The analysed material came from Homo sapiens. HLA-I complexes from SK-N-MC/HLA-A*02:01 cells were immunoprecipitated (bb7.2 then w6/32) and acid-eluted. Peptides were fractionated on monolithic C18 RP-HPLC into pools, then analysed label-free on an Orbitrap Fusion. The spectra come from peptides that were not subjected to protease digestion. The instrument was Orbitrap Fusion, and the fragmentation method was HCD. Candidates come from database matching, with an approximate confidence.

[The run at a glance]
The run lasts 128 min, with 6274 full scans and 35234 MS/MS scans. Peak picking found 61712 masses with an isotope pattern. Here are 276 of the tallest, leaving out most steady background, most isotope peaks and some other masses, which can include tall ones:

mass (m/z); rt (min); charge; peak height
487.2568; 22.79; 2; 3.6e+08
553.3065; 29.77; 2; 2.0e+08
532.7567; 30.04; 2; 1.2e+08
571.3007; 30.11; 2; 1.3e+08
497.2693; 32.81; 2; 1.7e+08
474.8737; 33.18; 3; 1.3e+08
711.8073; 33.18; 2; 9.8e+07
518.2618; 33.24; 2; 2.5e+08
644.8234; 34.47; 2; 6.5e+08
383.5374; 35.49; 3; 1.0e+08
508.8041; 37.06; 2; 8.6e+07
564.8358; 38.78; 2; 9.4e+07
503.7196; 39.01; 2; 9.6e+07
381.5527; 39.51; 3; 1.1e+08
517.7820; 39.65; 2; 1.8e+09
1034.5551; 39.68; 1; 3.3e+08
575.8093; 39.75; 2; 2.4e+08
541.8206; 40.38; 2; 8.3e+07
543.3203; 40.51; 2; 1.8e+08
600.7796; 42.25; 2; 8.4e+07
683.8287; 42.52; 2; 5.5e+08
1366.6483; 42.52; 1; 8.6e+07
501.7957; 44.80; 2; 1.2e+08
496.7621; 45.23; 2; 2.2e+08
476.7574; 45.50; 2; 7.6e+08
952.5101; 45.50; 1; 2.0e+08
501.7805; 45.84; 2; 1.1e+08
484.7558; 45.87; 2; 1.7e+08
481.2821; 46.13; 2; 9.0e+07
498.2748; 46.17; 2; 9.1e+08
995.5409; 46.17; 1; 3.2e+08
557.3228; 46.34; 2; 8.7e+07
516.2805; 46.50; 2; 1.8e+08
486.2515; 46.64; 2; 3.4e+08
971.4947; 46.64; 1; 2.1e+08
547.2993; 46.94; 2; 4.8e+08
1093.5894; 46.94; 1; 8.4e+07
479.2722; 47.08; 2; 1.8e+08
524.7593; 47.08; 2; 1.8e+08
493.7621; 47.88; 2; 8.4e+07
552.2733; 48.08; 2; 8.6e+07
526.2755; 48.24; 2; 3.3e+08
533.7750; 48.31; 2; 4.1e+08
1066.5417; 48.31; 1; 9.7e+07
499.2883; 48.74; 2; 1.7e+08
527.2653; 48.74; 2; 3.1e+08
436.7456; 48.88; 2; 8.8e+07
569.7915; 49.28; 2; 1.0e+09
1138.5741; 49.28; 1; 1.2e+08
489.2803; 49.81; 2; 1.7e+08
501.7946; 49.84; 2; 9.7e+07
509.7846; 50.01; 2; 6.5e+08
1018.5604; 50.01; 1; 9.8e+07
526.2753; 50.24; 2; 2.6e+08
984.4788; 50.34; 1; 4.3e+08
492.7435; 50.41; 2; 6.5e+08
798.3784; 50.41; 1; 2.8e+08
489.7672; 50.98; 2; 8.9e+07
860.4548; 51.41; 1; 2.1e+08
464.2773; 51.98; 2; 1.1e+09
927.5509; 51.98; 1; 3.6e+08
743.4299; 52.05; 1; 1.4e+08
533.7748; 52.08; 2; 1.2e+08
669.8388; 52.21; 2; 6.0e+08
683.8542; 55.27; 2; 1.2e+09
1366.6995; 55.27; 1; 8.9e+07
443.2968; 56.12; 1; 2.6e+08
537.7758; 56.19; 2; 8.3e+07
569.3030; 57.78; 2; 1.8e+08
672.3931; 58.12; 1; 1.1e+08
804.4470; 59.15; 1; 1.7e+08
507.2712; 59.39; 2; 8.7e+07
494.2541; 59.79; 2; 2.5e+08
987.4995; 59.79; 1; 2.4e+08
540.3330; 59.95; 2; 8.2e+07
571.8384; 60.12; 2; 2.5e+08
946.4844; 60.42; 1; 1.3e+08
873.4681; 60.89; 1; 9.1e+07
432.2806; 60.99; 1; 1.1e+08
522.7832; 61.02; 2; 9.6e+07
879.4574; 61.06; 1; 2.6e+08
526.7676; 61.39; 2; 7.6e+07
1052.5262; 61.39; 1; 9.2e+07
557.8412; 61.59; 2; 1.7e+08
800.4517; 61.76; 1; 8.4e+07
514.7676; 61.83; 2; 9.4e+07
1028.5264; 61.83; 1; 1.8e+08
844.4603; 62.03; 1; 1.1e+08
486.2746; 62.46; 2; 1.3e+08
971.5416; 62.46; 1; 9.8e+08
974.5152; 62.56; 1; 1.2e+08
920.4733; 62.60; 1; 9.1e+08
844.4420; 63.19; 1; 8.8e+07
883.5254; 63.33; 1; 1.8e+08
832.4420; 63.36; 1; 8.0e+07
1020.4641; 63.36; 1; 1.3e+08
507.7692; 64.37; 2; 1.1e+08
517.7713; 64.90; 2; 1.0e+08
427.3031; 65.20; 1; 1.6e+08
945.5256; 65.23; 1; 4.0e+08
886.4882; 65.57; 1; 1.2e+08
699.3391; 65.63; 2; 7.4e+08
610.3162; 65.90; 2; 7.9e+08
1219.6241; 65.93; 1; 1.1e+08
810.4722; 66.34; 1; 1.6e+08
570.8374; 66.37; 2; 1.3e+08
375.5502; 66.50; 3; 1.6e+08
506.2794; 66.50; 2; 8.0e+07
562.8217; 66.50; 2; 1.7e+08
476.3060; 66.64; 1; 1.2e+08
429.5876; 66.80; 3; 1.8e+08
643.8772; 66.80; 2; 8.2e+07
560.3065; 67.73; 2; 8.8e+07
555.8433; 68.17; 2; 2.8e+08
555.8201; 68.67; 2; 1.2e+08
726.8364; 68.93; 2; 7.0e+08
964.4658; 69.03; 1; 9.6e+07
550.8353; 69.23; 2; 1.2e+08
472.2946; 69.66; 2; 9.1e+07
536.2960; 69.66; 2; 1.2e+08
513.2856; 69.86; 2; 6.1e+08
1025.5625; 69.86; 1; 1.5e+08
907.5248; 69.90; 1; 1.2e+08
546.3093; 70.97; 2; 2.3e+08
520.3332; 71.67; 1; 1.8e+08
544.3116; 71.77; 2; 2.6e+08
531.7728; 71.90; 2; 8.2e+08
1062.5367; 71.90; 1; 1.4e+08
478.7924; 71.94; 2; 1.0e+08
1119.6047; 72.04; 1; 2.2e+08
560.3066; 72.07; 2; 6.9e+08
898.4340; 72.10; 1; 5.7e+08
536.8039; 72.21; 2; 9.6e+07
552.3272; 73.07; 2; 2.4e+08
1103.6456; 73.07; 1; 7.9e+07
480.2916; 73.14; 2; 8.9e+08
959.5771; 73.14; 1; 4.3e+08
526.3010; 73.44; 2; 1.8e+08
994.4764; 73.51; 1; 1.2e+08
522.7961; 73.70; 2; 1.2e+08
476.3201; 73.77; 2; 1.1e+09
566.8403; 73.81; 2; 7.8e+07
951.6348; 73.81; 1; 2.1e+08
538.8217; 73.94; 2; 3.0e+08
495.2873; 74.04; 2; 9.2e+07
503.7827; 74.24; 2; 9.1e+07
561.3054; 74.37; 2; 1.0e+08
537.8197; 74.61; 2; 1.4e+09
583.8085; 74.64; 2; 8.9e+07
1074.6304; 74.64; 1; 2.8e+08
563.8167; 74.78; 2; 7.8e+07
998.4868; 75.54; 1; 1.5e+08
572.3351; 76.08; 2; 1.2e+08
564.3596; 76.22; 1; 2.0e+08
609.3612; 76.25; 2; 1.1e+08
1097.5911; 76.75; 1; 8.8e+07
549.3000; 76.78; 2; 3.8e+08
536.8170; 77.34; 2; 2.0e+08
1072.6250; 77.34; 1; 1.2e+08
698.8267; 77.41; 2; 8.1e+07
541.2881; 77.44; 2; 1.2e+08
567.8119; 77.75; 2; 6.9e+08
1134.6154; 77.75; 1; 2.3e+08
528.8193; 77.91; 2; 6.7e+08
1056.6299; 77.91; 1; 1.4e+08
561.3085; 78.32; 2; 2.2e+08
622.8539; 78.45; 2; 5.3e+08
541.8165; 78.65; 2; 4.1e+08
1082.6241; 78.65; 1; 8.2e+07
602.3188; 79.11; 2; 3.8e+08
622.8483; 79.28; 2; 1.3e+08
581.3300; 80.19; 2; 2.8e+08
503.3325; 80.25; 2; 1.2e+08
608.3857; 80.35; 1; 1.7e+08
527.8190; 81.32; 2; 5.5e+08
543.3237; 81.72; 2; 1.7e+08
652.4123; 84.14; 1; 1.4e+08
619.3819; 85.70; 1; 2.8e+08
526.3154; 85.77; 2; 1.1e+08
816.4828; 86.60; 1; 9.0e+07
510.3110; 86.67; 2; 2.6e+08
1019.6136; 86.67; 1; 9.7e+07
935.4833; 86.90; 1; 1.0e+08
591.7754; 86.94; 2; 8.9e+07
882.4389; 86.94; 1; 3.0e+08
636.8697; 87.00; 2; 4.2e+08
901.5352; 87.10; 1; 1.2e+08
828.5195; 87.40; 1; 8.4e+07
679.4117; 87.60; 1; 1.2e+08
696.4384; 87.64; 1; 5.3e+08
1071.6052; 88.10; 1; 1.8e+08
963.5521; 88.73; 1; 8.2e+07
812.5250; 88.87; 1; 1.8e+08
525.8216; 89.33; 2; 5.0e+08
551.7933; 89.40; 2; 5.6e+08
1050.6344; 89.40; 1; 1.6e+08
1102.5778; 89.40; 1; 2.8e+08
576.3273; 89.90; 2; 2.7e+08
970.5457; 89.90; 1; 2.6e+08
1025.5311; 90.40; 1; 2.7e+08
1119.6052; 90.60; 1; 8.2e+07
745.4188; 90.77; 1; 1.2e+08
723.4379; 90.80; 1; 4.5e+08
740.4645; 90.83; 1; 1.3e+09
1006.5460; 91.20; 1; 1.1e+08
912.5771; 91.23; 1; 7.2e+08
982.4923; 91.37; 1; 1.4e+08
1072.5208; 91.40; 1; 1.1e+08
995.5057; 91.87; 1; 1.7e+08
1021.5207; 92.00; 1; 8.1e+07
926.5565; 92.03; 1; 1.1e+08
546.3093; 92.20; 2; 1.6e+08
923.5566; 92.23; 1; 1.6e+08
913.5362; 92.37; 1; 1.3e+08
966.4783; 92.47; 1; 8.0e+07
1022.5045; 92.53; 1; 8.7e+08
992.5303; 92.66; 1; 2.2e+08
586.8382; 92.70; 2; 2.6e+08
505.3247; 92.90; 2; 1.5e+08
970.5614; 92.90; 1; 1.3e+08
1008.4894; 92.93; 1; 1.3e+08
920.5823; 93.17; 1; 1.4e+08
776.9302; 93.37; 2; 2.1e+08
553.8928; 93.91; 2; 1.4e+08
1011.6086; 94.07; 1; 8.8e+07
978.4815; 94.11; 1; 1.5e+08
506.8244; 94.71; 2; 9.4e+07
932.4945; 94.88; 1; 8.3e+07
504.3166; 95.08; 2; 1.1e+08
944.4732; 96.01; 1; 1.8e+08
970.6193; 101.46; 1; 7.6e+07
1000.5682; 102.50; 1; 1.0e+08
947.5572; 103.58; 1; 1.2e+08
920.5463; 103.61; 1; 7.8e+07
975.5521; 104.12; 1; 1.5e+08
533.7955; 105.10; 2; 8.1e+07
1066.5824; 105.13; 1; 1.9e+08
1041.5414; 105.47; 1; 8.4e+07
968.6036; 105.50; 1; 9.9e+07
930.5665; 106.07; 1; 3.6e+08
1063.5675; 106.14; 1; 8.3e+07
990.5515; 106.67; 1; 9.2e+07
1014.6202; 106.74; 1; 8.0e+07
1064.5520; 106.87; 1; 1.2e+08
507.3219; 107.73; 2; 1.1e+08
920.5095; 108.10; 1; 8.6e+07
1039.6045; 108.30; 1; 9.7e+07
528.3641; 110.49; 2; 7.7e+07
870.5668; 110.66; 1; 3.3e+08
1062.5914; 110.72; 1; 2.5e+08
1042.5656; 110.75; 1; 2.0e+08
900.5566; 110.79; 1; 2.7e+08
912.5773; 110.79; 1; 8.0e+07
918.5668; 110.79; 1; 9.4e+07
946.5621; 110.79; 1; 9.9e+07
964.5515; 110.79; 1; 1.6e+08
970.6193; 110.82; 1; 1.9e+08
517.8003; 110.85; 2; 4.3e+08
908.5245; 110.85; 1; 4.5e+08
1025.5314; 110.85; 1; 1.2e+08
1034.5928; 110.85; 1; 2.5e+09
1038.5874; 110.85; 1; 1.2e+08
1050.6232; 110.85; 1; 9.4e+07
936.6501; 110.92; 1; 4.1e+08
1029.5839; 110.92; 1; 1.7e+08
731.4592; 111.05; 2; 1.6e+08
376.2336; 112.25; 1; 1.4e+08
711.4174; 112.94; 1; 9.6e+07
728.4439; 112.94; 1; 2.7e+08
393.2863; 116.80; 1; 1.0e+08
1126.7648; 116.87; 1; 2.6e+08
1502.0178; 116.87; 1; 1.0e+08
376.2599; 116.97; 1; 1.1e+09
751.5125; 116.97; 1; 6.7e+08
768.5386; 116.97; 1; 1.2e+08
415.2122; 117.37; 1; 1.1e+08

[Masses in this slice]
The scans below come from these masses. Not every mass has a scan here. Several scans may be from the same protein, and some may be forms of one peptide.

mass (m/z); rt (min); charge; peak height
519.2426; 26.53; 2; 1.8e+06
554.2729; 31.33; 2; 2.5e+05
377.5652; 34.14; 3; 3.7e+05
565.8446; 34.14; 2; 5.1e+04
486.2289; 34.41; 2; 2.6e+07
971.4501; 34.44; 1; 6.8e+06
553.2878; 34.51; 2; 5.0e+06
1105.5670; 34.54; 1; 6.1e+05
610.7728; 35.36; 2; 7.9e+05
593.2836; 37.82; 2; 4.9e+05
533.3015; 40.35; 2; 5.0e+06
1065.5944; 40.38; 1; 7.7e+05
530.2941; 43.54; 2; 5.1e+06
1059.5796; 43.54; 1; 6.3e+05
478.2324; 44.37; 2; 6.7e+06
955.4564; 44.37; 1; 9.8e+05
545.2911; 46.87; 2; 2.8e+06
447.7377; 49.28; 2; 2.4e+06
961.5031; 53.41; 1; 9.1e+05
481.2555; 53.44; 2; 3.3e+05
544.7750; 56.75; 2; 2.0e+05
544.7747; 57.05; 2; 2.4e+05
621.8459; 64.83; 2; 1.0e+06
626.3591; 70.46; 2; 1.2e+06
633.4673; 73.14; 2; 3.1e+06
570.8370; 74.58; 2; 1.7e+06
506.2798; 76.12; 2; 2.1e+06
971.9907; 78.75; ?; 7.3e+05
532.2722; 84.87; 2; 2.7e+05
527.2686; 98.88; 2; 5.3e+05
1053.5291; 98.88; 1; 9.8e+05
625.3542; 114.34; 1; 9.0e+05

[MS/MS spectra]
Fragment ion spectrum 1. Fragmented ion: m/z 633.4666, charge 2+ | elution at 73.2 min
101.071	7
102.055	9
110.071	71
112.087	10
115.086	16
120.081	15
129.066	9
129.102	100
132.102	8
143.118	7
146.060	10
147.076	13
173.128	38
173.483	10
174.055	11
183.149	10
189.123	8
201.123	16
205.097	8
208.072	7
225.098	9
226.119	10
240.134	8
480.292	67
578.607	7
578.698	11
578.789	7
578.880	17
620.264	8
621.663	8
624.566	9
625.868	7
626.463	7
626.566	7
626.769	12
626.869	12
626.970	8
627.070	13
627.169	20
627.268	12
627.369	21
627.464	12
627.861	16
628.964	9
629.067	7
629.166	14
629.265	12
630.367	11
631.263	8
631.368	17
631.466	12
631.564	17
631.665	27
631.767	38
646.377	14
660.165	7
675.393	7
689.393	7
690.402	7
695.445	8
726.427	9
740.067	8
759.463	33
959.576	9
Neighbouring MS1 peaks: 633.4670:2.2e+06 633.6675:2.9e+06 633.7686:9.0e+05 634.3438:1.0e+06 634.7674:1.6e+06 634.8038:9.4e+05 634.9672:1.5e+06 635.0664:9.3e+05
Potential peptides: not identified

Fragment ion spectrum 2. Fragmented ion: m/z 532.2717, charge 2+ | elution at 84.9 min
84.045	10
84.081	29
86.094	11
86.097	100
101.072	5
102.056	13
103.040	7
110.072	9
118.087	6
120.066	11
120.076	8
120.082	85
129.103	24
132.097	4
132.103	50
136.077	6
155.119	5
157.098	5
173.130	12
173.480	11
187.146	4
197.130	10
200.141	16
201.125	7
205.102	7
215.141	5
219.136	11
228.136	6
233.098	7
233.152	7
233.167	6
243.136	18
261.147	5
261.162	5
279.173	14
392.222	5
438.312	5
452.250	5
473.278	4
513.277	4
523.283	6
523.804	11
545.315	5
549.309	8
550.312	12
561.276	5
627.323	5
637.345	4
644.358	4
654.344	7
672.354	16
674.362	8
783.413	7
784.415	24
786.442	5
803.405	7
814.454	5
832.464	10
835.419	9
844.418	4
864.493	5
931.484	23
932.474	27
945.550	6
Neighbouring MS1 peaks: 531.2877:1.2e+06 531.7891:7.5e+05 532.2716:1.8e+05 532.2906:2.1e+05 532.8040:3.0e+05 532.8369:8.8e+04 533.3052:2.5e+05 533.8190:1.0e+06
Potential peptides:
* TMISQIEEI (prob. 99%)
Peaks accounted for: immonium E-H2O (84.045) | immonium L/I (86.097) | immonium Q (101.072) | immonium E (102.056) | y_1 (132.103) | a_2 (205.102) | b_2 (233.098) | y_2-H2O (243.136) | y_2 (261.147) | b_5 (561.276) | b_6 (674.362) | b_7 (803.405)

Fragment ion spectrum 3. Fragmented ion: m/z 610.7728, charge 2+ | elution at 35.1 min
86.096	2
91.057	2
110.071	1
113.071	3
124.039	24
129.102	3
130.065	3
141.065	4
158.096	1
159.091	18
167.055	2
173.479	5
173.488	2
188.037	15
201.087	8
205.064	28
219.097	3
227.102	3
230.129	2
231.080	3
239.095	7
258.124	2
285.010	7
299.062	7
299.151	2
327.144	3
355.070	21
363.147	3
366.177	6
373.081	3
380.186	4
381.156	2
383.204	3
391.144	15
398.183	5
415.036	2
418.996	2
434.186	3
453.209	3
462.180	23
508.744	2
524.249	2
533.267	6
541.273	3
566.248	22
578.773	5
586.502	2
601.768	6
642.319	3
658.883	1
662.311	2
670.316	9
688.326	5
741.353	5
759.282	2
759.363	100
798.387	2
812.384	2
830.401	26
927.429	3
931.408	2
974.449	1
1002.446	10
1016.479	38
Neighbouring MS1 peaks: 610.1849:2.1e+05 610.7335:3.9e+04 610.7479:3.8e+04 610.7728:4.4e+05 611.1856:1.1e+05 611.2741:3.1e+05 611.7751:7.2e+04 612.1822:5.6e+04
Potential peptides:
* GM[+15.9949]WAPERSAEA (prob. 99%)
Peaks accounted for: b_2-CH4SO (141.065) | immonium W (159.091) | y_2-H2O (201.087) | b_2 (205.064) | y_2 (219.097) | int. PE (227.102) | int. WA-CO (230.129) | int. WA (258.124) | b_3-CH4SO (327.144) | a_3 (363.147) | y_7²⁺ (380.186) | int. PER (383.204) | b_3 (391.144) | b_4-CH4SO (398.183) | a_4 (434.186) | b_4 (462.180) | y_9²⁺ (508.744) | y_5 (533.267) | int. PERSA (541.273) | b_10²⁺ (566.248) | parent-CH4SO²⁺ (578.773) | parent-H2O²⁺ (601.768) | y_6 (662.311) | int. PERSAE (670.316) | y_7-H2O (741.353) | y_7 (759.363) | y_8-H2O (812.384) | y_8 (830.401) | b_8 (931.408) | a_9 (974.449) | b_9 (1002.446) | y_9 (1016.479)

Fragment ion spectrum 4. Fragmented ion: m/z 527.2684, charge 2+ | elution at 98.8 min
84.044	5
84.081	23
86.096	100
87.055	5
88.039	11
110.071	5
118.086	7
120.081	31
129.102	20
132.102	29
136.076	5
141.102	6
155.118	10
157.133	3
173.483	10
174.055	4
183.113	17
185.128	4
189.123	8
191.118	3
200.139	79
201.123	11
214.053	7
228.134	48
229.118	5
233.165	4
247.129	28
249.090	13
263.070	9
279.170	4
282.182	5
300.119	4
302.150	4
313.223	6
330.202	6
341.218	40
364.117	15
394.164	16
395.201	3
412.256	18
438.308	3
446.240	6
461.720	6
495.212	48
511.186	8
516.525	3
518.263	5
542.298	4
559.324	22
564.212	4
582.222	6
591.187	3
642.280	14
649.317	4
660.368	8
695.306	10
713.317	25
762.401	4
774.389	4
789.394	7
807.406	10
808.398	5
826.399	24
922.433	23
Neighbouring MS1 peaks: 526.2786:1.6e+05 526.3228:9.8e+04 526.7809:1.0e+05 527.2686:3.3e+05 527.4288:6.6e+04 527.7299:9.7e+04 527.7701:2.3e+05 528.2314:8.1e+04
Potential peptides:
* NLIAFTM[+15.9949]DL (prob. 99%)
Peaks accounted for: immonium L/I (86.096) | a_1 (87.055) | immonium D (88.039) | immonium F (120.081) | y_1 (132.102) | int. IA-CO (157.133) | int. IA (185.128) | a_2 (200.139) | b_2 (228.134) | y_2-H2O (229.118) | y_2 (247.129) | int. TM[+15.9949] (249.090) | int. M[+15.9949]D (263.070) | a_3 (313.223) | b_3 (341.218) | int. TM[+15.9949]D (364.117) | y_3 (394.164) | b_4 (412.256) | y_4 (495.212) | int. FTM[+15.9949]D (511.186) | parent-H2O²⁺ (518.263) | b_5-NH3 (542.298) | b_5 (559.324) | y_5 (642.280) | y_6-CH4SO (649.317) | b_6 (660.368) | y_6-H2O (695.306) | y_6 (713.317) | y_7-CH4SO (762.401) | b_7-H2O (789.394) | b_7 (807.406) | y_7-H2O (808.398) | y_7 (826.399) | b_8 (922.433)

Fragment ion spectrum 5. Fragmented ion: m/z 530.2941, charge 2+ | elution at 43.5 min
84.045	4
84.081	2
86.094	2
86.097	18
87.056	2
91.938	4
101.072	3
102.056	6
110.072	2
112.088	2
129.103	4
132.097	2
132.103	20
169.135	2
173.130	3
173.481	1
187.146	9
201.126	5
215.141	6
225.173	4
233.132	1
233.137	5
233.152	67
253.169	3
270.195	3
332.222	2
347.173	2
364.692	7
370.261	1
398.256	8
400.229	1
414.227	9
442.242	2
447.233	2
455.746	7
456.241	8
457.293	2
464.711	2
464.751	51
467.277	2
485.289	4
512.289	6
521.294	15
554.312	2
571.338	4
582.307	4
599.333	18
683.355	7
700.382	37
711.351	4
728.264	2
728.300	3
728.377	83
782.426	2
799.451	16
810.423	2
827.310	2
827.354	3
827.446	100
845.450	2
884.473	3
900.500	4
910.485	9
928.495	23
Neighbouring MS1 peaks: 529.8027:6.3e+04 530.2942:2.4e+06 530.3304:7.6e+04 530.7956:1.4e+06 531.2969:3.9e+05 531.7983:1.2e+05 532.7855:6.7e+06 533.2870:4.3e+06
Potential peptides:
* RLQSNEVTL (prob. 99%)
Peaks accounted for: immonium E-H2O (84.045) | immonium L/I (86.097) | immonium N (87.056) | immonium Q (101.072) | immonium E (102.056) | immonium R-NH3 (112.088) | y_1 (132.103) | int. VT-CO (173.130) | int. VT (201.126) | y_2-H2O (215.141) | y_2 (233.152) | b_2-NH3 (253.169) | b_2 (270.195) | y_3 (332.222) | b_6²⁺ (364.692) | a_3 (370.261) | b_3 (398.256) | b_7²⁺ (414.227) | b_8-H2O²⁺ (455.746) | b_8-NH3²⁺ (456.241) | a_4 (457.293) | b_8²⁺ (464.751) | b_4-H2O (467.277) | b_4 (485.289) | parent-H2O²⁺ (521.294) | a_5 (571.338) | b_5-NH3 (582.307) | b_5 (599.333) | a_6 (700.382) | b_6-NH3 (711.351) | b_6 (728.377) | a_7 (799.451) | b_7-NH3 (810.423) | b_7 (827.446) | a_8 (900.500) | b_8-H2O (910.485) | b_8 (928.495)

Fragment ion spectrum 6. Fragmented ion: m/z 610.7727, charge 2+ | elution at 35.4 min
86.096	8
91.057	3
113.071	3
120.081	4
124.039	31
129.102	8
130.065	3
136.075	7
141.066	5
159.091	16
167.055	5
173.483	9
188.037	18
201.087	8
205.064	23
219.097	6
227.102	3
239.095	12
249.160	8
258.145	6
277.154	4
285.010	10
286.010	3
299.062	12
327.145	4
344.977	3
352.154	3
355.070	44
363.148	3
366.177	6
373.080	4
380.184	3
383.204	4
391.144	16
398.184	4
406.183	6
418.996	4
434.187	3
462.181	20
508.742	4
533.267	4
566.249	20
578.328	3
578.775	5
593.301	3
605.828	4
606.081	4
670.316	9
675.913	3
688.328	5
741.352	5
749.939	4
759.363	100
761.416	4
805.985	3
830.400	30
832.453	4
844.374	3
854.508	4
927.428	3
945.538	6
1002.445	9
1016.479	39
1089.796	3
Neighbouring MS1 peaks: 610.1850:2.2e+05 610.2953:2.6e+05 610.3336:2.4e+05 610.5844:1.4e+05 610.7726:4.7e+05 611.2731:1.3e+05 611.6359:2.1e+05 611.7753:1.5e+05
The same precursor as scan 3 and at about the same time. The peaks in common include that scan's b_10²⁺, y_2, y_5, y_7, y_7²⁺, y_8, y_9 and y_9²⁺.
Potential peptides:
* GM[+15.9949]WAPERSAEA (prob. 99%)
Peaks accounted for: b_2-CH4SO (141.066) | immonium W (159.091) | y_2-H2O (201.087) | b_2 (205.064) | y_2 (219.097) | int. PE (227.102) | b_3-CH4SO (327.145) | a_3 (363.148) | y_7²⁺ (380.184) | int. PER (383.204) | b_3 (391.144) | b_4-CH4SO (398.184) | a_4 (434.187) | b_4 (462.181) | y_9²⁺ (508.742) | y_5 (533.267) | b_10²⁺ (566.249) | parent-CH4SO²⁺ (578.775) | int. PERSAE (670.316) | y_7-H2O (741.352) | y_7 (759.363) | y_8 (830.400) | b_7 (844.374) | b_9 (1002.445) | y_9 (1016.479)

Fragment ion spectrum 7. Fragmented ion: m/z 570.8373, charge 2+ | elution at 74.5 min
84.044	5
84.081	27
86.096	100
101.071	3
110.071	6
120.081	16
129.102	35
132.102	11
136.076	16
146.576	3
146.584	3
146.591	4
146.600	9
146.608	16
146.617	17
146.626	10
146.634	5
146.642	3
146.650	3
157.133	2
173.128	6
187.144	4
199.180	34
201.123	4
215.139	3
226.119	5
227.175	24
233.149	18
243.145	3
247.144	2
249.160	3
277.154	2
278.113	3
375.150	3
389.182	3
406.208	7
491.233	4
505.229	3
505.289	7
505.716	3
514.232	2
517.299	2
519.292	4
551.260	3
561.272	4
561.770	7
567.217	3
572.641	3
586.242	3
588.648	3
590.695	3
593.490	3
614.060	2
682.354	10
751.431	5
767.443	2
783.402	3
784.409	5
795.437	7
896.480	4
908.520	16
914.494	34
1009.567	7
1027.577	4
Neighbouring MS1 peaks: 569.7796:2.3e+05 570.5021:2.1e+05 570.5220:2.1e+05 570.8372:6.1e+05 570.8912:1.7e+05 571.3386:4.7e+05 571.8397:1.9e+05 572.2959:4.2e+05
Potential peptides:
* ILYNKYITL (prob. 99%)
Peaks accounted for: immonium K-NH3 (84.081) | immonium L/I (86.096) | y_1 (132.102) | immonium Y (136.076) | a_2 (199.180) | y_2-H2O (215.139) | b_2 (227.175) | y_2 (233.149) | int. NK (243.145) | int. LY-CO (249.160) | int. LY (277.154) | int. YN (278.113) | int. YNK (406.208) | b_8²⁺ (505.289) | int. LYNK (519.292) | y_6 (751.431) | a_6 (767.443) | b_6 (795.437) | y_7-H2O (896.480) | b_7 (908.520) | y_7 (914.494) | b_8 (1009.567) | y_8 (1027.577)

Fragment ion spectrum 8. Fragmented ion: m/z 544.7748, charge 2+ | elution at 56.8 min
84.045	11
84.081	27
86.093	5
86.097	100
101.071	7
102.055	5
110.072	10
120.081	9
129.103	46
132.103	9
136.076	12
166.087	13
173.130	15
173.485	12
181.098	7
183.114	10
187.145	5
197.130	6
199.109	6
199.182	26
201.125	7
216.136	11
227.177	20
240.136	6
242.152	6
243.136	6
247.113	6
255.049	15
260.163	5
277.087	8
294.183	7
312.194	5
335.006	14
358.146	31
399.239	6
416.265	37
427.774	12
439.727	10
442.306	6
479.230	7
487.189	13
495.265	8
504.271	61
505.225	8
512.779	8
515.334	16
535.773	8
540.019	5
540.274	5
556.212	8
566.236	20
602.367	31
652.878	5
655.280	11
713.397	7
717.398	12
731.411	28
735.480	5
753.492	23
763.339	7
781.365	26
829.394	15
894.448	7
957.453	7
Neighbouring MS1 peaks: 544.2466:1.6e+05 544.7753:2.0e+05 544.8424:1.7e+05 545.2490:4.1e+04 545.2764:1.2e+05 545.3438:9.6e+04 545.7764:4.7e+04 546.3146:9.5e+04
Potential peptides:
* [-17.0265]-QVM[+15.9949]ESVRQL (prob. 99%)
Peaks accounted for: a_1 (84.045) | immonium L/I (86.097) | immonium Q (101.071) | immonium E (102.055) | y_1 (132.103) | a_2 (183.114) | y_2-H2O (242.152) | y_2-NH3 (243.136) | int. VM[+15.9949] (247.113) | y_2 (260.163) | int. M[+15.9949]E (277.087) | b_3 (358.146) | y_3-NH3 (399.239) | y_3 (416.265) | y_7²⁺ (439.727) | b_8²⁺ (479.230) | b_4 (487.189) | parent-CH4SO²⁺ (512.779) | y_4 (515.334) | parent-H2O²⁺ (535.773) | b_5-H2O (556.212) | y_5 (602.367) | b_6-H2O (655.280) | y_6-H2O (713.397) | y_6 (731.411) | b_7 (829.394) | b_8 (957.453)

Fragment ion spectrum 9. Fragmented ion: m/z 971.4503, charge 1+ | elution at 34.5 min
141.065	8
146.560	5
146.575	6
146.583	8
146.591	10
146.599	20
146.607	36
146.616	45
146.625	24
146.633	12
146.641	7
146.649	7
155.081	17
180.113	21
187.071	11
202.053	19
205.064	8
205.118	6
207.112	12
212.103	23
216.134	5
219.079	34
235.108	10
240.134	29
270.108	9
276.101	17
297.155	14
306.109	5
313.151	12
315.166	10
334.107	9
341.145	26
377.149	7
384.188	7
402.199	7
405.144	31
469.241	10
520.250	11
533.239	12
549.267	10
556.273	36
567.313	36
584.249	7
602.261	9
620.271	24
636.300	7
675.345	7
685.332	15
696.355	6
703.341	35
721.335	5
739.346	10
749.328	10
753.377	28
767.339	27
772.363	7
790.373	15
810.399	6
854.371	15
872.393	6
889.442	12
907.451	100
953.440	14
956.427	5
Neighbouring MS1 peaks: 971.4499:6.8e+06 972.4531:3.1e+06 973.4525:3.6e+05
Potential peptides:
* AM[+15.9949]GEKSFSV (prob. 99%)
Peaks accounted for: b_2-CH4SO (155.081) | y_2 (205.118) | b_3-CH4SO (212.103) | b_2 (219.079) | b_3 (276.101) | int. GEK-H2O (297.155) | int. GEK (315.166) | int. M[+15.9949]GE (334.107) | b_4-CH4SO (341.145) | a_4 (377.149) | int. GEKS (402.199) | b_4 (405.144) | b_5-CH4SO (469.241) | b_5 (533.239) | b_6-CH4SO (556.273) | y_5 (567.313) | b_6-H2O (602.261) | b_6 (620.271) | y_6 (696.355) | b_7-CH4SO (703.341) | a_7 (739.346) | b_7-H2O (749.328) | y_7 (753.377) | b_7 (767.339) | b_8-CH4SO (790.373) | b_8 (854.371) | parent-CH4SO (907.451) | parent-H2O (953.440)

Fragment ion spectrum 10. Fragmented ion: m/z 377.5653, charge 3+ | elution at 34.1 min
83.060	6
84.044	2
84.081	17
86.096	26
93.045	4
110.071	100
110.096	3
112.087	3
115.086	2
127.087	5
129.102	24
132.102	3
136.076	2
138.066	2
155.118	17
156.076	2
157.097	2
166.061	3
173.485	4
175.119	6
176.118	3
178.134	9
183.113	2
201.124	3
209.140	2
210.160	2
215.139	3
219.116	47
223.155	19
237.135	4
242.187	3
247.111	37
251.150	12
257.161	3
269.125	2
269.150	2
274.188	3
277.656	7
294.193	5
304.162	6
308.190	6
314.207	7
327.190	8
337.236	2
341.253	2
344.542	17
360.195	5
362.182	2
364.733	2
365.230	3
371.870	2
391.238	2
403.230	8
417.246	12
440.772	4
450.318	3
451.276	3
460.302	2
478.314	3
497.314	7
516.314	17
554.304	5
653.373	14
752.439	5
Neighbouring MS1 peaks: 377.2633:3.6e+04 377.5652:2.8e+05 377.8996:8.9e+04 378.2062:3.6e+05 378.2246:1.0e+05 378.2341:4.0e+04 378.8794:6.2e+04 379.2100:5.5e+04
Potential peptides:
* HLKVHIERV (prob. 99%)
Peaks accounted for: immonium E-H2O (84.044) | immonium K-NH3 (84.081) | immonium L/I (86.096) | immonium H (110.071) | immonium R-NH3 (112.087) | int. VH-CO (209.140) | a_2 (223.155) | int. VH (237.135) | int. LK (242.187) | b_2 (251.150) | y_2-NH3 (257.161) | y_2 (274.188) | b_5²⁺ (308.190) | y_5²⁺ (327.190) | int. LKV (341.253) | b_6²⁺ (364.733) | int. KVH (365.230) | y_3 (403.230) | y_7²⁺ (440.772) | a_4 (450.318) | b_4-H2O (460.302) | b_4 (478.314) | y_8²⁺ (497.314) | y_4 (516.314) | y_5 (653.373) | y_6 (752.439)

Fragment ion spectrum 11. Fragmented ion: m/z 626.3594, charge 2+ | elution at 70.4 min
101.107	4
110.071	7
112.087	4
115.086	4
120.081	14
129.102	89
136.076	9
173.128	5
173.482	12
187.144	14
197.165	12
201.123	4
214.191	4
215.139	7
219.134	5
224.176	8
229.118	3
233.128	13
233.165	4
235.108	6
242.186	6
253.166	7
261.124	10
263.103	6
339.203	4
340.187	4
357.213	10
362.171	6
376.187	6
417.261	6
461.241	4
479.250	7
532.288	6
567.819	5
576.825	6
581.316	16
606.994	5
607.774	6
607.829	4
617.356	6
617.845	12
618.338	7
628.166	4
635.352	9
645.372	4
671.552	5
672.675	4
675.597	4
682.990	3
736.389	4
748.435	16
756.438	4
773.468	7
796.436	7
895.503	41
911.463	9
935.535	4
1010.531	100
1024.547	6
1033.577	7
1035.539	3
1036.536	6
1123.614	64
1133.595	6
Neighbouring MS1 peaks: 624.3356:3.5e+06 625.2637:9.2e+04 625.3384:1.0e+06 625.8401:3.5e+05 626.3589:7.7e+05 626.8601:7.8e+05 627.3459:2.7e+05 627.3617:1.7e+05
Potential peptides:
* KLDFLRPYTV (prob. 99%)
Peaks accounted for: a_1 (101.107) | immonium R-NH3 (112.087) | immonium F (120.081) | immonium Y (136.076) | y_2-H2O (201.123) | a_2 (214.191) | y_2 (219.134) | b_2-H2O (224.176) | int. LD (229.118) | int. PY-CO (233.128) | int. DF-CO (235.108) | b_2 (242.186) | int. PY (261.124) | int. DF (263.103) | b_3-H2O (339.203) | b_3-NH3 (340.187) | b_3 (357.213) | int. PYT (362.171) | int. LDF (376.187) | int. FLR (417.261) | y_4-H2O (461.241) | y_4 (479.250) | int. DFLR (532.288) | b_9²⁺ (567.819) | parent-NH3²⁺ (617.845) | y_5 (635.352) | y_6 (748.435) | b_6-NH3 (756.438) | b_6 (773.468) | y_7 (895.503) | y_8 (1010.531) | b_8 (1033.577) | y_9 (1123.614)

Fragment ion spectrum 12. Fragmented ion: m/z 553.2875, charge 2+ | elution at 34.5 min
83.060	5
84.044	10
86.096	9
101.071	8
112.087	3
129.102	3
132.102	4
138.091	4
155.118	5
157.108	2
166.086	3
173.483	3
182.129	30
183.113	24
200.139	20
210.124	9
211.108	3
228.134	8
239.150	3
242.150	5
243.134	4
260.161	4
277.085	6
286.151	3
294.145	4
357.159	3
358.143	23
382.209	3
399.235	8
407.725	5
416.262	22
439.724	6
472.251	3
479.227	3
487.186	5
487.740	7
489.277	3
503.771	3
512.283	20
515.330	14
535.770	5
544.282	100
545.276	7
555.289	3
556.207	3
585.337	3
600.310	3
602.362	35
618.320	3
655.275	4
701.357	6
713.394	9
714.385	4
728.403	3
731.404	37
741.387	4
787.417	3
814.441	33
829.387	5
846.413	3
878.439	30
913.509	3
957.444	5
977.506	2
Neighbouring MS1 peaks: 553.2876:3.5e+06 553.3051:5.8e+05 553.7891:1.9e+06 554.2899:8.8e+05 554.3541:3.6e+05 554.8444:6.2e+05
Compared with scan 8, the neutral mass is about 17.03 Da heavier. The peaks in common include scan 8's y_1, y_2, y_3, y_4, y_5, y_6 and y_7²⁺. Moved by the same mass, divided by the ion's charge: that scan's b_7 to 846.413, b_8²⁺ to 487.740.
Potential peptides:
* QVM[+15.9949]ESVRQL (prob. 99%)
Peaks accounted for: immonium E-H2O (84.044) | immonium L/I (86.096) | a_1 (101.071) | immonium R-NH3 (112.087) | y_1 (132.102) | a_2 (200.139) | b_2-H2O (210.124) | b_2-NH3 (211.108) | b_2 (228.134) | y_2-H2O (242.150) | y_2-NH3 (243.134) | y_2 (260.161) | int. M[+15.9949]E (277.085) | b_3-H2O (357.159) | b_3-NH3 (358.143) | y_3-NH3 (399.235) | y_7-CH4SO²⁺ (407.725) | y_3 (416.262) | y_7²⁺ (439.724) | int. ESVR (472.251) | b_8-NH3²⁺ (479.227) | b_4-NH3 (487.186) | b_8²⁺ (487.740) | y_4 (515.330) | parent-H2O²⁺ (544.282) | y_5-NH3 (585.337) | y_5 (602.362) | y_6-H2O (713.394) | y_6-NH3 (714.385) | y_6 (731.404) | y_7-CH4SO (814.441) | b_7-NH3 (829.387) | b_7 (846.413) | y_7 (878.439) | y_8-CH4SO (913.509) | b_8-NH3 (957.444) | y_8 (977.506)

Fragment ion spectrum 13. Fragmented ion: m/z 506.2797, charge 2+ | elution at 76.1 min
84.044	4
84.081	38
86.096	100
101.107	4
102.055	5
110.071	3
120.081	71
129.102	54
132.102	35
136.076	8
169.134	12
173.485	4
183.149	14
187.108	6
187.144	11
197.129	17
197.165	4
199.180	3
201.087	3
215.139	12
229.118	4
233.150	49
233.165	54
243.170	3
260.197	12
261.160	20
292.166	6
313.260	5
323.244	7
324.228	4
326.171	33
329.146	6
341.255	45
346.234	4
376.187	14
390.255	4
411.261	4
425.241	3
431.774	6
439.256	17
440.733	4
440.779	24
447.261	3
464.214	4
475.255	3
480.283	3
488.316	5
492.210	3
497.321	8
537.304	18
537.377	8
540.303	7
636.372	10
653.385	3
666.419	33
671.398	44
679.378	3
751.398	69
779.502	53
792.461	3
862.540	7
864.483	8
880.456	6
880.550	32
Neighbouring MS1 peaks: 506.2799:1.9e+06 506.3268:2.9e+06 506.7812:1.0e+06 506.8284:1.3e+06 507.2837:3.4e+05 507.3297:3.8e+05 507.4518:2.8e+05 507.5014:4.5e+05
Potential peptides:
* FIDVGGYKL (prob. 99%)
Peaks accounted for: immonium K-NH3 (84.081) | immonium L/I (86.096) | immonium K (101.107) | immonium F (120.081) | y_1 (132.102) | immonium Y (136.076) | int. ID (229.118) | a_2 (233.165) | y_2-NH3 (243.170) | y_2 (260.197) | b_2 (261.160) | int. YK (292.166) | int. DVGG (329.146) | b_3 (376.187) | b_8²⁺ (440.733) | a_4 (447.261) | b_4 (475.255) | y_4 (480.283) | y_5 (537.304) | y_6 (636.372) | y_7 (751.398) | y_8 (864.483) | b_8 (880.456)
Further peaks fit a co-eluting peptide: KIVPVEITI/2 at m/z 506.33, with y_2 (233.150) | b_3 (341.255) | y_3 (346.234) | b_5 (537.377) | b_6 (666.419) | y_6 (671.398) | b_7 (779.502) | b_8 (880.550)

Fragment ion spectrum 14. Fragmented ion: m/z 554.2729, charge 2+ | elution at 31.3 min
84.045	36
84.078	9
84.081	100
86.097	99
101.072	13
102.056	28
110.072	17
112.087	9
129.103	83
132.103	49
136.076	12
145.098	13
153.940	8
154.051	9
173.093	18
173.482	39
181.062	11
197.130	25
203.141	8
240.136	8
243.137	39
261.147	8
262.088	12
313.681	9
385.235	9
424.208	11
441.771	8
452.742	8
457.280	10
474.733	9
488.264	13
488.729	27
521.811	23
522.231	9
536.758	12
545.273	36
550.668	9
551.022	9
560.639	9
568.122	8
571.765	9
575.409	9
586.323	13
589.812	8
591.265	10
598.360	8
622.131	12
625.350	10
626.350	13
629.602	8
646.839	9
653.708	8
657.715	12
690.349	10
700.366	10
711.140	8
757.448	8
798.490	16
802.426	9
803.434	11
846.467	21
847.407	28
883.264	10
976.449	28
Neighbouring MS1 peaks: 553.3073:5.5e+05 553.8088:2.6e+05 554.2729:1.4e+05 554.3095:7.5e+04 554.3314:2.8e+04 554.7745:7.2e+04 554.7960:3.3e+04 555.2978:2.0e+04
Potential peptides:
* KLTNENM[+15.9949]EI (prob. 99%)
Peaks accounted for: immonium E-H2O (84.045) | immonium K-NH3 (84.081) | immonium L/I (86.097) | immonium E (102.056) | y_1 (132.103) | y_2-H2O (243.137) | y_2 (261.147) | b_7²⁺ (424.208) | b_4 (457.280) | b_8²⁺ (488.729) | y_4 (522.231) | parent-H2O²⁺ (545.273) | b_5 (586.323) | b_6 (700.366) | b_7 (847.407) | b_8 (976.449)

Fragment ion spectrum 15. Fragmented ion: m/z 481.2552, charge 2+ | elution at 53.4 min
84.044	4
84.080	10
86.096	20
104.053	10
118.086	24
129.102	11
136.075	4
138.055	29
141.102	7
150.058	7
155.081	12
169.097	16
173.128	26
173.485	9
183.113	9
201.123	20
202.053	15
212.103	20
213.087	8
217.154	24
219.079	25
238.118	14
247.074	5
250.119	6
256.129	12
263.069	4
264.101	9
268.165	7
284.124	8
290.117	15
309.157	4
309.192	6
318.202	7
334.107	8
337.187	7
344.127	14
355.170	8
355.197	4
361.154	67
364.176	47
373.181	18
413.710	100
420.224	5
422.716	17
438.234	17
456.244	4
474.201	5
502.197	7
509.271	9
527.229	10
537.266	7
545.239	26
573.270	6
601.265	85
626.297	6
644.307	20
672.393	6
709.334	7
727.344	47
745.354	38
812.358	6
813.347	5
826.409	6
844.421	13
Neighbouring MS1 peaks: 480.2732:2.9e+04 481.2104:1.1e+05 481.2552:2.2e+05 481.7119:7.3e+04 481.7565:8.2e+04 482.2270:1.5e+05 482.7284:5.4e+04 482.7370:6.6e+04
Potential peptides:
* AM[+15.9949]APGTVTVV (prob. 99%)
Peaks accounted for: immonium M (104.053) | y_1 (118.086) | b_2-CH4SO (155.081) | y_2 (217.154) | b_2 (219.079) | int. PGT-H2O (238.118) | int. PGT (256.129) | b_3 (290.117) | y_3 (318.202) | int. PGTV (355.197) | int. PGTVT (456.244) | b_6-H2O (527.229) | b_6 (545.239) | b_7-H2O (626.297) | b_7 (644.307) | y_7 (672.393) | b_8-H2O (727.344) | b_8 (745.354) | b_9-H2O (826.409) | b_9 (844.421)
Further peaks fit a co-eluting peptide: AM[+15.9949]DPAVPNM/2 at m/z 481.21, with y_1 (150.058) | y_2 (264.101) | b_3 (334.107) | y_3 (361.154) | b_5 (502.197) | b_6 (601.265) | b_8 (812.358)

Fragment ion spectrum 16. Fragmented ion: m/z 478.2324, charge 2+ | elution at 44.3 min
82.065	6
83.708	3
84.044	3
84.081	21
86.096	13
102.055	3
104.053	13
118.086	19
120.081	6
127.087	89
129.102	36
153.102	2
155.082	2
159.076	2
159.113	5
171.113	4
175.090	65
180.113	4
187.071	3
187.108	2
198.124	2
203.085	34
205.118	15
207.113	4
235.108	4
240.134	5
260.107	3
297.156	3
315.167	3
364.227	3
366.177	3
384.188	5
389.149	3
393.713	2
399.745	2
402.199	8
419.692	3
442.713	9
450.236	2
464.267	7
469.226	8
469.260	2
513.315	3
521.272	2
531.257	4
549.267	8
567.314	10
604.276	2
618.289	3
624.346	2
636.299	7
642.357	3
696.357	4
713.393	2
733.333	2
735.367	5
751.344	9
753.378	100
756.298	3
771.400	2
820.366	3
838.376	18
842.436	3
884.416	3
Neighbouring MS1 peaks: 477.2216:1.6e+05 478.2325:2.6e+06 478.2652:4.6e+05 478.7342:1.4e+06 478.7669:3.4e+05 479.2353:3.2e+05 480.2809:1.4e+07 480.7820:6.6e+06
Relative to scan 9, this peptide measures about 15.99 Da lighter. Recurring here: scan 9's y_2, y_5, y_6 and y_7. Shifted by that mass: that scan's b_2 to 203.085, b_3 to 260.107, b_4 to 389.149, b_6 to 604.276, b_7 to 751.344.
Potential peptides:
* AMGEKSFSV (prob. 99%)
Peaks accounted for: immonium E-H2O (84.044) | immonium K-NH3 (84.081) | immonium E (102.055) | immonium M (104.053) | y_1 (118.086) | immonium F (120.081) | int. GE-CO (159.076) | a_2 (175.090) | int. GE (187.071) | y_2-H2O (187.108) | b_2 (203.085) | y_2 (205.118) | int. SF-CO (207.113) | int. SF (235.108) | b_3 (260.107) | int. GEK-H2O (297.156) | int. GEK (315.167) | b_4 (389.149) | int. GEKS (402.199) | b_8²⁺ (419.692) | y_8²⁺ (442.713) | int. KSFS (450.236) | parent-H2O²⁺ (469.226) | y_5 (567.314) | b_6 (604.276) | y_6 (696.357) | b_7-H2O (733.333) | y_7-H2O (735.367) | b_7 (751.344) | y_7 (753.378) | b_8-H2O (820.366) | b_8 (838.376) | y_8 (884.416)

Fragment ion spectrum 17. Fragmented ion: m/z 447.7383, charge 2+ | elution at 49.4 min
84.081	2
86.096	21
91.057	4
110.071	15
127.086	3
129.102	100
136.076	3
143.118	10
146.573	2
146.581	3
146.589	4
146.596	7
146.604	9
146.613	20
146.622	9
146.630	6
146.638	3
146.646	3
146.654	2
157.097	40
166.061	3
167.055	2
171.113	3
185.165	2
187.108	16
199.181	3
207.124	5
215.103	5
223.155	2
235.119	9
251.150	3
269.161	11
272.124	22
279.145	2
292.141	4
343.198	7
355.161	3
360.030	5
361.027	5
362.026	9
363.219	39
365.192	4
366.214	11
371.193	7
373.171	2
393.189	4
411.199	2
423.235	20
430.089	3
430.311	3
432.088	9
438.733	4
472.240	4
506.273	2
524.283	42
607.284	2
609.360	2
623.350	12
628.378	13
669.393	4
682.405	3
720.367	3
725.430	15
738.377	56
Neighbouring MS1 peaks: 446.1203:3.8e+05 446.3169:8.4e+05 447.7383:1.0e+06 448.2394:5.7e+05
Potential peptides:
* GVDVTGPHL (prob. 99%)
Peaks accounted for: immonium L/I (86.096) | immonium H (110.071) | a_2 (129.102) | b_2 (157.097) | int. VD-CO (187.108) | int. PH-CO (207.124) | int. VD (215.103) | int. PH (235.119) | y_2-H2O (251.150) | y_2 (269.161) | b_3 (272.124) | int. GPH (292.141) | a_4 (343.198) | y_3 (366.214) | b_4 (371.193) | int. DVTG (373.171) | int. TGPH (393.189) | y_4 (423.235) | parent-H2O²⁺ (438.733) | b_5 (472.240) | y_5-H2O (506.273) | y_5 (524.283) | y_6 (623.350) | y_7-H2O (720.367) | y_7 (738.377)

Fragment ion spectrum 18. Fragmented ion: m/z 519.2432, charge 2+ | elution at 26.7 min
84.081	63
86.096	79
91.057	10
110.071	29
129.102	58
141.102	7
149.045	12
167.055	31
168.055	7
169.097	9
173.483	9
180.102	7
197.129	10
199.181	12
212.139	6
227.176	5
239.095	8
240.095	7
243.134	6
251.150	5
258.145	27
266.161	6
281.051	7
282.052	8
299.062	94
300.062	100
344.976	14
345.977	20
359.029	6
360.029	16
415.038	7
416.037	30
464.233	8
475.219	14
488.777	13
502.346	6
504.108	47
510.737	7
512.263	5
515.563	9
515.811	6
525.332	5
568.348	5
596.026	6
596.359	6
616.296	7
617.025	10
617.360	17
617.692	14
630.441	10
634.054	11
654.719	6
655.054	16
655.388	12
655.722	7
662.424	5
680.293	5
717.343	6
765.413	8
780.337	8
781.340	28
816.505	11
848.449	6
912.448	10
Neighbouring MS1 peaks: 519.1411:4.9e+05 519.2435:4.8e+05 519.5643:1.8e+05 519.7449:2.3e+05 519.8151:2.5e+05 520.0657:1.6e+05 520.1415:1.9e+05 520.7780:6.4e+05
Potential peptides: not identified

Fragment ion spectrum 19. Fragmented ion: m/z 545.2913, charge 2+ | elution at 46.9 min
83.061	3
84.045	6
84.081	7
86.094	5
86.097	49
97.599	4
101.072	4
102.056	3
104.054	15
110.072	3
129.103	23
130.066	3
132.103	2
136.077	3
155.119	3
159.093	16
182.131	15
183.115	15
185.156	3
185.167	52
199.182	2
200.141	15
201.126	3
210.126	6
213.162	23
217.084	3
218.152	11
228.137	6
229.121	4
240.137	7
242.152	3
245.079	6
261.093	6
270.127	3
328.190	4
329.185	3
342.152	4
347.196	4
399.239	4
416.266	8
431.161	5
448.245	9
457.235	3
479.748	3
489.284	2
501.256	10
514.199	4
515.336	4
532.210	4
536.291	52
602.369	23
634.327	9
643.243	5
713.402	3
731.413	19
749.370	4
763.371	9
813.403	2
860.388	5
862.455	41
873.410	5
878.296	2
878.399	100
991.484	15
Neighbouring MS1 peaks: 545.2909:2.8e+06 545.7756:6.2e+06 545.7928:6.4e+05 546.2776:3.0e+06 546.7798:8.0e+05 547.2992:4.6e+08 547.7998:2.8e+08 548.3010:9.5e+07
Compared with scan 12, this peptide measures about 15.99 Da lighter. The peaks in common include scan 12's b_2, y_1, y_3, y_4, y_5 and y_6. Moved by the same mass, divided by the ion's charge: that scan's b_8²⁺ to 479.748, y_7 to 862.455.
Potential peptides:
* QVMESVRQL (prob. 99%)
Peaks accounted for: immonium E-H2O (84.045) | immonium L/I (86.097) | a_1 (101.072) | immonium E (102.056) | immonium M (104.054) | y_1 (132.103) | a_2 (200.141) | b_2-H2O (210.126) | b_2 (228.137) | y_2-H2O (242.152) | b_3-NH3 (342.152) | y_3-NH3 (399.239) | y_3 (416.266) | b_8²⁺ (479.748) | y_4 (515.336) | parent-H2O²⁺ (536.291) | y_5 (602.369) | y_6-H2O (713.402) | y_6 (731.413) | b_7-NH3 (813.403) | y_7 (862.455)
Further peaks fit a co-eluting peptide: VIDEWTEKA/2 at m/z 545.78, with b_2 (213.162) | y_2 (218.152) | b_3 (328.190) | y_3 (347.196) | y_4 (448.245) | b_4 (457.235) | y_5 (634.327) | y_6 (763.371) | b_7 (873.410) | y_7 (878.399) | y_8 (991.484)

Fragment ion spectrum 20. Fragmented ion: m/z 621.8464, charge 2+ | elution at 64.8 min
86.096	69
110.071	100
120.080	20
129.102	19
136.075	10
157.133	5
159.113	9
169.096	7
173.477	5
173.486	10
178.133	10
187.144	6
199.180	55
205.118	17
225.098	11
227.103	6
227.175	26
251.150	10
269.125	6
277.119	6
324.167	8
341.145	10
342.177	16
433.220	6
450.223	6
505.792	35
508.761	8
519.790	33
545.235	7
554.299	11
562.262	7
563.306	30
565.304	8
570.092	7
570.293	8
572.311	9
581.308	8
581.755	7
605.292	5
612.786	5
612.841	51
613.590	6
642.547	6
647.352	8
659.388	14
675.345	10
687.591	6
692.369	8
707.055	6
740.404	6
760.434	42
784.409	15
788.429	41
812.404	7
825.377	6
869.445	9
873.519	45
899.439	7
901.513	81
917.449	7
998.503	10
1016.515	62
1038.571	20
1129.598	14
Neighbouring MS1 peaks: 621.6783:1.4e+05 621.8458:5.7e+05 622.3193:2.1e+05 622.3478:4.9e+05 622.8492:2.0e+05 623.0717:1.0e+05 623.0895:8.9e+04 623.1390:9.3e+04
Potential peptides:
* LLFERELHSV (prob. 99%)
Peaks accounted for: immonium L/I (86.096) | immonium H (110.071) | immonium F (120.080) | a_2 (199.180) | y_2 (205.118) | int. HS (225.098) | b_2 (227.175) | int. LH (251.150) | int. FE (277.119) | y_3-H2O (324.167) | y_3 (342.177) | int. FER (433.220) | y_8²⁺ (508.761) | b_8²⁺ (519.790) | b_9-H2O²⁺ (554.299) | int. FERE (562.262) | b_9²⁺ (563.306) | y_9²⁺ (565.304) | parent-H2O²⁺ (612.841) | b_5 (659.388) | y_6 (740.404) | a_6 (760.434) | b_6 (788.429) | y_7 (869.445) | a_7 (873.519) | b_7 (901.513) | y_8-H2O (998.503) | y_8 (1016.515) | b_8 (1038.571) | y_9 (1129.598)

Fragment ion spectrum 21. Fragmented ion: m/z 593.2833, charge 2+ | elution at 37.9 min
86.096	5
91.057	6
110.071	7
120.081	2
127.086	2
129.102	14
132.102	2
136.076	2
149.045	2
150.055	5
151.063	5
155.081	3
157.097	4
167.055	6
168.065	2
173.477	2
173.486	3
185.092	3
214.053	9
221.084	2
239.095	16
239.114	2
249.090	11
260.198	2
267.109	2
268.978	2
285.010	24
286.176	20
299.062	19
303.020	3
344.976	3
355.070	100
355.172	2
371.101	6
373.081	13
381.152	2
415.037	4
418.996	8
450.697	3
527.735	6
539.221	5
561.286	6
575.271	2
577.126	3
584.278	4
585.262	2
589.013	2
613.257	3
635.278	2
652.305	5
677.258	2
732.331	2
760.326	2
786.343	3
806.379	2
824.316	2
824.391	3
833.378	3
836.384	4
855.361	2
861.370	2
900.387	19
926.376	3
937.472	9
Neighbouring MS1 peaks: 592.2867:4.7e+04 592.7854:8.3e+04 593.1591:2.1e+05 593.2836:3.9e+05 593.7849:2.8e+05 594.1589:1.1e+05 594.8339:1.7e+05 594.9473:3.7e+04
Potential peptides:
* TM[+15.9949]IGTHENPGL (prob. 99%)
Peaks accounted for: immonium L/I (86.096) | immonium H (110.071) | y_1 (132.102) | b_2-CH4SO (185.092) | b_2 (249.090) | y_3 (286.176) | int. HEN (381.152) | b_8²⁺ (450.697) | b_10²⁺ (527.735) | parent-CH4SO²⁺ (561.286) | parent-H2O²⁺ (584.278) | b_7 (786.343) | y_8-H2O (806.379) | y_8 (824.391) | b_8-CH4SO (836.384) | b_8 (900.387) | y_9 (937.472)

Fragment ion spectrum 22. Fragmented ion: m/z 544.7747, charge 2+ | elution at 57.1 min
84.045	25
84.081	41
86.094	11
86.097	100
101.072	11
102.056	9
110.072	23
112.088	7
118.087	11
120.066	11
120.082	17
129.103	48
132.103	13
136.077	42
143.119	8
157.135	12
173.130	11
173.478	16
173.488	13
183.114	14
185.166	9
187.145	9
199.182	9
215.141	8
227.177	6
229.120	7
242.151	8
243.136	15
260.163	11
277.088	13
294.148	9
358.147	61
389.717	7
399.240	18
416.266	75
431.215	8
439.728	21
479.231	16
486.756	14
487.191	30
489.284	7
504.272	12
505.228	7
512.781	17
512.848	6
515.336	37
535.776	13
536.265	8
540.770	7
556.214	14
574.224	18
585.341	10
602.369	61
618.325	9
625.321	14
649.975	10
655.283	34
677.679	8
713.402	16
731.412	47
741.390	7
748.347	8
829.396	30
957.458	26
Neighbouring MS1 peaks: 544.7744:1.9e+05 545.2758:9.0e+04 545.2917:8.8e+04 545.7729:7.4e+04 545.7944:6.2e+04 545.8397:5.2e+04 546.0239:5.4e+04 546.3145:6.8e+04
Same precursor as scan 8 and at about the same time. Shared peaks include scan 8's b_8²⁺, y_1, y_2, y_3, y_4, y_5, y_6 and y_7²⁺.
Potential peptides:
* [-17.0265]-QVM[+15.9949]ESVRQL (prob. 99%)
Peaks accounted for: a_1 (84.045) | immonium L/I (86.097) | immonium Q (101.072) | immonium E (102.056) | immonium R-NH3 (112.088) | y_1 (132.103) | a_2 (183.114) | y_2-H2O (242.151) | y_2-NH3 (243.136) | y_2 (260.163) | int. M[+15.9949]E (277.088) | b_3-CH4SO (294.148) | b_3 (358.147) | y_3-NH3 (399.240) | y_3 (416.266) | y_7-NH3²⁺ (431.215) | y_7²⁺ (439.728) | b_8²⁺ (479.231) | b_4 (487.191) | parent-CH4SO²⁺ (512.781) | y_4 (515.336) | parent-H2O²⁺ (535.776) | parent-NH3²⁺ (536.265) | b_5-H2O (556.214) | b_5 (574.224) | y_5-NH3 (585.341) | y_5 (602.369) | b_6-H2O (655.283) | y_6-H2O (713.402) | y_6 (731.412) | b_7 (829.396) | b_8 (957.458)

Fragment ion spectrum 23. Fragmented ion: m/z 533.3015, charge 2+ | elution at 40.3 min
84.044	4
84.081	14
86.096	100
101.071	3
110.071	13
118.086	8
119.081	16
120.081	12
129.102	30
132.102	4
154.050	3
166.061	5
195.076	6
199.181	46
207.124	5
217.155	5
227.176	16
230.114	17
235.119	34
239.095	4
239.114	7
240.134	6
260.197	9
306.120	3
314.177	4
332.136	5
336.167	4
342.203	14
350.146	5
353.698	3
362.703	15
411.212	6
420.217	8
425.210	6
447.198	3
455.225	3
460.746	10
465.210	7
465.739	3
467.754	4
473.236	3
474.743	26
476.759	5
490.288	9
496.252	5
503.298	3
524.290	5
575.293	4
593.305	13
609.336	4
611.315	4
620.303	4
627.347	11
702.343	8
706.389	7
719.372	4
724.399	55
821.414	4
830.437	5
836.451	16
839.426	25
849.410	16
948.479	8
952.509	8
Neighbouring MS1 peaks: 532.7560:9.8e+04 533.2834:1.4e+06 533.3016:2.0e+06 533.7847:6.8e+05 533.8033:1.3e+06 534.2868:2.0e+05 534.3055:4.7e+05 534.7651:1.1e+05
Potential peptides:
* LLDPHTEKL (prob. 99%)
Peaks accounted for: immonium E-H2O (84.044) | immonium K-NH3 (84.081) | immonium L/I (86.096) | immonium H (110.071) | y_1 (132.102) | a_2 (199.181) | int. PH-CO (207.124) | b_2 (227.176) | int. PH (235.119) | int. HT (239.114) | y_2 (260.197) | y_5²⁺ (314.177) | int. PHT (336.167) | b_3 (342.203) | int. DPH (350.146) | y_6-H2O²⁺ (353.698) | y_6²⁺ (362.703) | y_7-H2O²⁺ (411.212) | y_7²⁺ (420.217) | int. PHTE (465.210) | b_8²⁺ (467.754) | y_8²⁺ (476.759) | y_4 (490.288) | int. HTEK (496.252) | parent-H2O²⁺ (524.290) | int. PHTEK (593.305) | y_5-H2O (609.336) | y_5 (627.347) | y_6-H2O (706.389) | y_6 (724.399) | y_7-H2O (821.414) | y_7 (839.426) | y_8 (952.509)
Further peaks fit a co-eluting peptide: TQSEKQFVV/2 at m/z 533.28, with y_1 (118.086) | y_2 (217.155) | b_2 (230.114) | b_6 (702.343) | y_7 (836.451) | b_7 (849.410) | b_8 (948.479)

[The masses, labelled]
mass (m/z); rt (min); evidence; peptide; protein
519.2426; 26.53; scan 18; unlabelled; -
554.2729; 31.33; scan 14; KLTNENM[+15.9949]EI; GOLGA2
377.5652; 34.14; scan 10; HLKVHIERV; ZFAT
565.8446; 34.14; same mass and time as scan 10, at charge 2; HLKVHIERV; ZFAT
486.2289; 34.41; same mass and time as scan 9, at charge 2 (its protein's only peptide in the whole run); AM[+15.9949]GEKSFSV; GPR107 (rests on one peptide)
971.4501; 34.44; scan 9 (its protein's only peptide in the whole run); AM[+15.9949]GEKSFSV; GPR107 (rests on one peptide)
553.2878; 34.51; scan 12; QVM[+15.9949]ESVRQL; GOLGA2
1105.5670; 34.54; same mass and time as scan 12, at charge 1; QVM[+15.9949]ESVRQL; GOLGA2
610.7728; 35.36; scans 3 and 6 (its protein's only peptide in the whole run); GM[+15.9949]WAPERSAEA; PTGER3 (rests on one peptide)
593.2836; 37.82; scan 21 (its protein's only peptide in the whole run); TM[+15.9949]IGTHENPGL; KIF24 (rests on one peptide)
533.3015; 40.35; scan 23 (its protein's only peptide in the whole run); LLDPHTEKL; CHST12 (rests on one peptide)
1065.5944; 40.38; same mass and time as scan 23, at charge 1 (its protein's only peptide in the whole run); LLDPHTEKL; CHST12 (rests on one peptide)
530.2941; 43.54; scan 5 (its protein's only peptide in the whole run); RLQSNEVTL; NFATC4 (rests on one peptide)
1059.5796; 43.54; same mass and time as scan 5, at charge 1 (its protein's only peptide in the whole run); RLQSNEVTL; NFATC4 (rests on one peptide)
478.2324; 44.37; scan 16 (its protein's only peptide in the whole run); AMGEKSFSV; GPR107 (rests on one peptide)
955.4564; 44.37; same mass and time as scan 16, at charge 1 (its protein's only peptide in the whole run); AMGEKSFSV; GPR107 (rests on one peptide)
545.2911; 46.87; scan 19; QVMESVRQL; GOLGA2
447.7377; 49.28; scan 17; GVDVTGPHL; PSMB7
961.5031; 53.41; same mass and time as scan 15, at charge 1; AM[+15.9949]APGTVTVV; ZFAT
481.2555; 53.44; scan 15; AM[+15.9949]APGTVTVV; ZFAT
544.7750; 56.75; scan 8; [-17.0265]-QVM[+15.9949]ESVRQL; GOLGA2
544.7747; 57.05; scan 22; [-17.0265]-QVM[+15.9949]ESVRQL; GOLGA2
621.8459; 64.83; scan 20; LLFERELHSV; RINT1
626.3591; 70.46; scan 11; KLDFLRPYTV; PSMB7
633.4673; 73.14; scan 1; unlabelled; -
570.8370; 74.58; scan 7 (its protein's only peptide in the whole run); ILYNKYITL; STAMBP (rests on one peptide)
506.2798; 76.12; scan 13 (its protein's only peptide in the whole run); FIDVGGYKL; PPP1R10 (rests on one peptide)
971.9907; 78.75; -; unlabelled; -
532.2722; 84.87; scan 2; TMISQIEEI; RINT1
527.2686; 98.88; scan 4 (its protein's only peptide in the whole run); NLIAFTM[+15.9949]DL; MED16 (rests on one peptide)
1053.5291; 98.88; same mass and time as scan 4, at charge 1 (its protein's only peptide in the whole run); NLIAFTM[+15.9949]DL; MED16 (rests on one peptide)
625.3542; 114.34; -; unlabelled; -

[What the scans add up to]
- Scans 2 and 20: 2 peptides of RAD50-interacting protein 1 (RINT1, Q6NUQ1). These scans cover residues 147-155 and 406-415 of its 792 residues.
- Scans 8, 12, 14, 19 and 22: 2 peptides of Golgin subfamily A member 2 (GOLGA2, Q08379). These scans cover residues 381-389 and 558-566 of its 1002 residues.
- Scans 10 and 15: 2 peptides of Zinc finger protein ZFAT (ZFAT, Q9P243). These scans cover residues 340-348 and 1153-1162 of its 1243 residues.
- Scans 11 and 17: 2 peptides of Proteasome subunit beta type-7 (PSMB7, Q99436). These scans cover residues 145-153 and 225-234 of its 277 residues.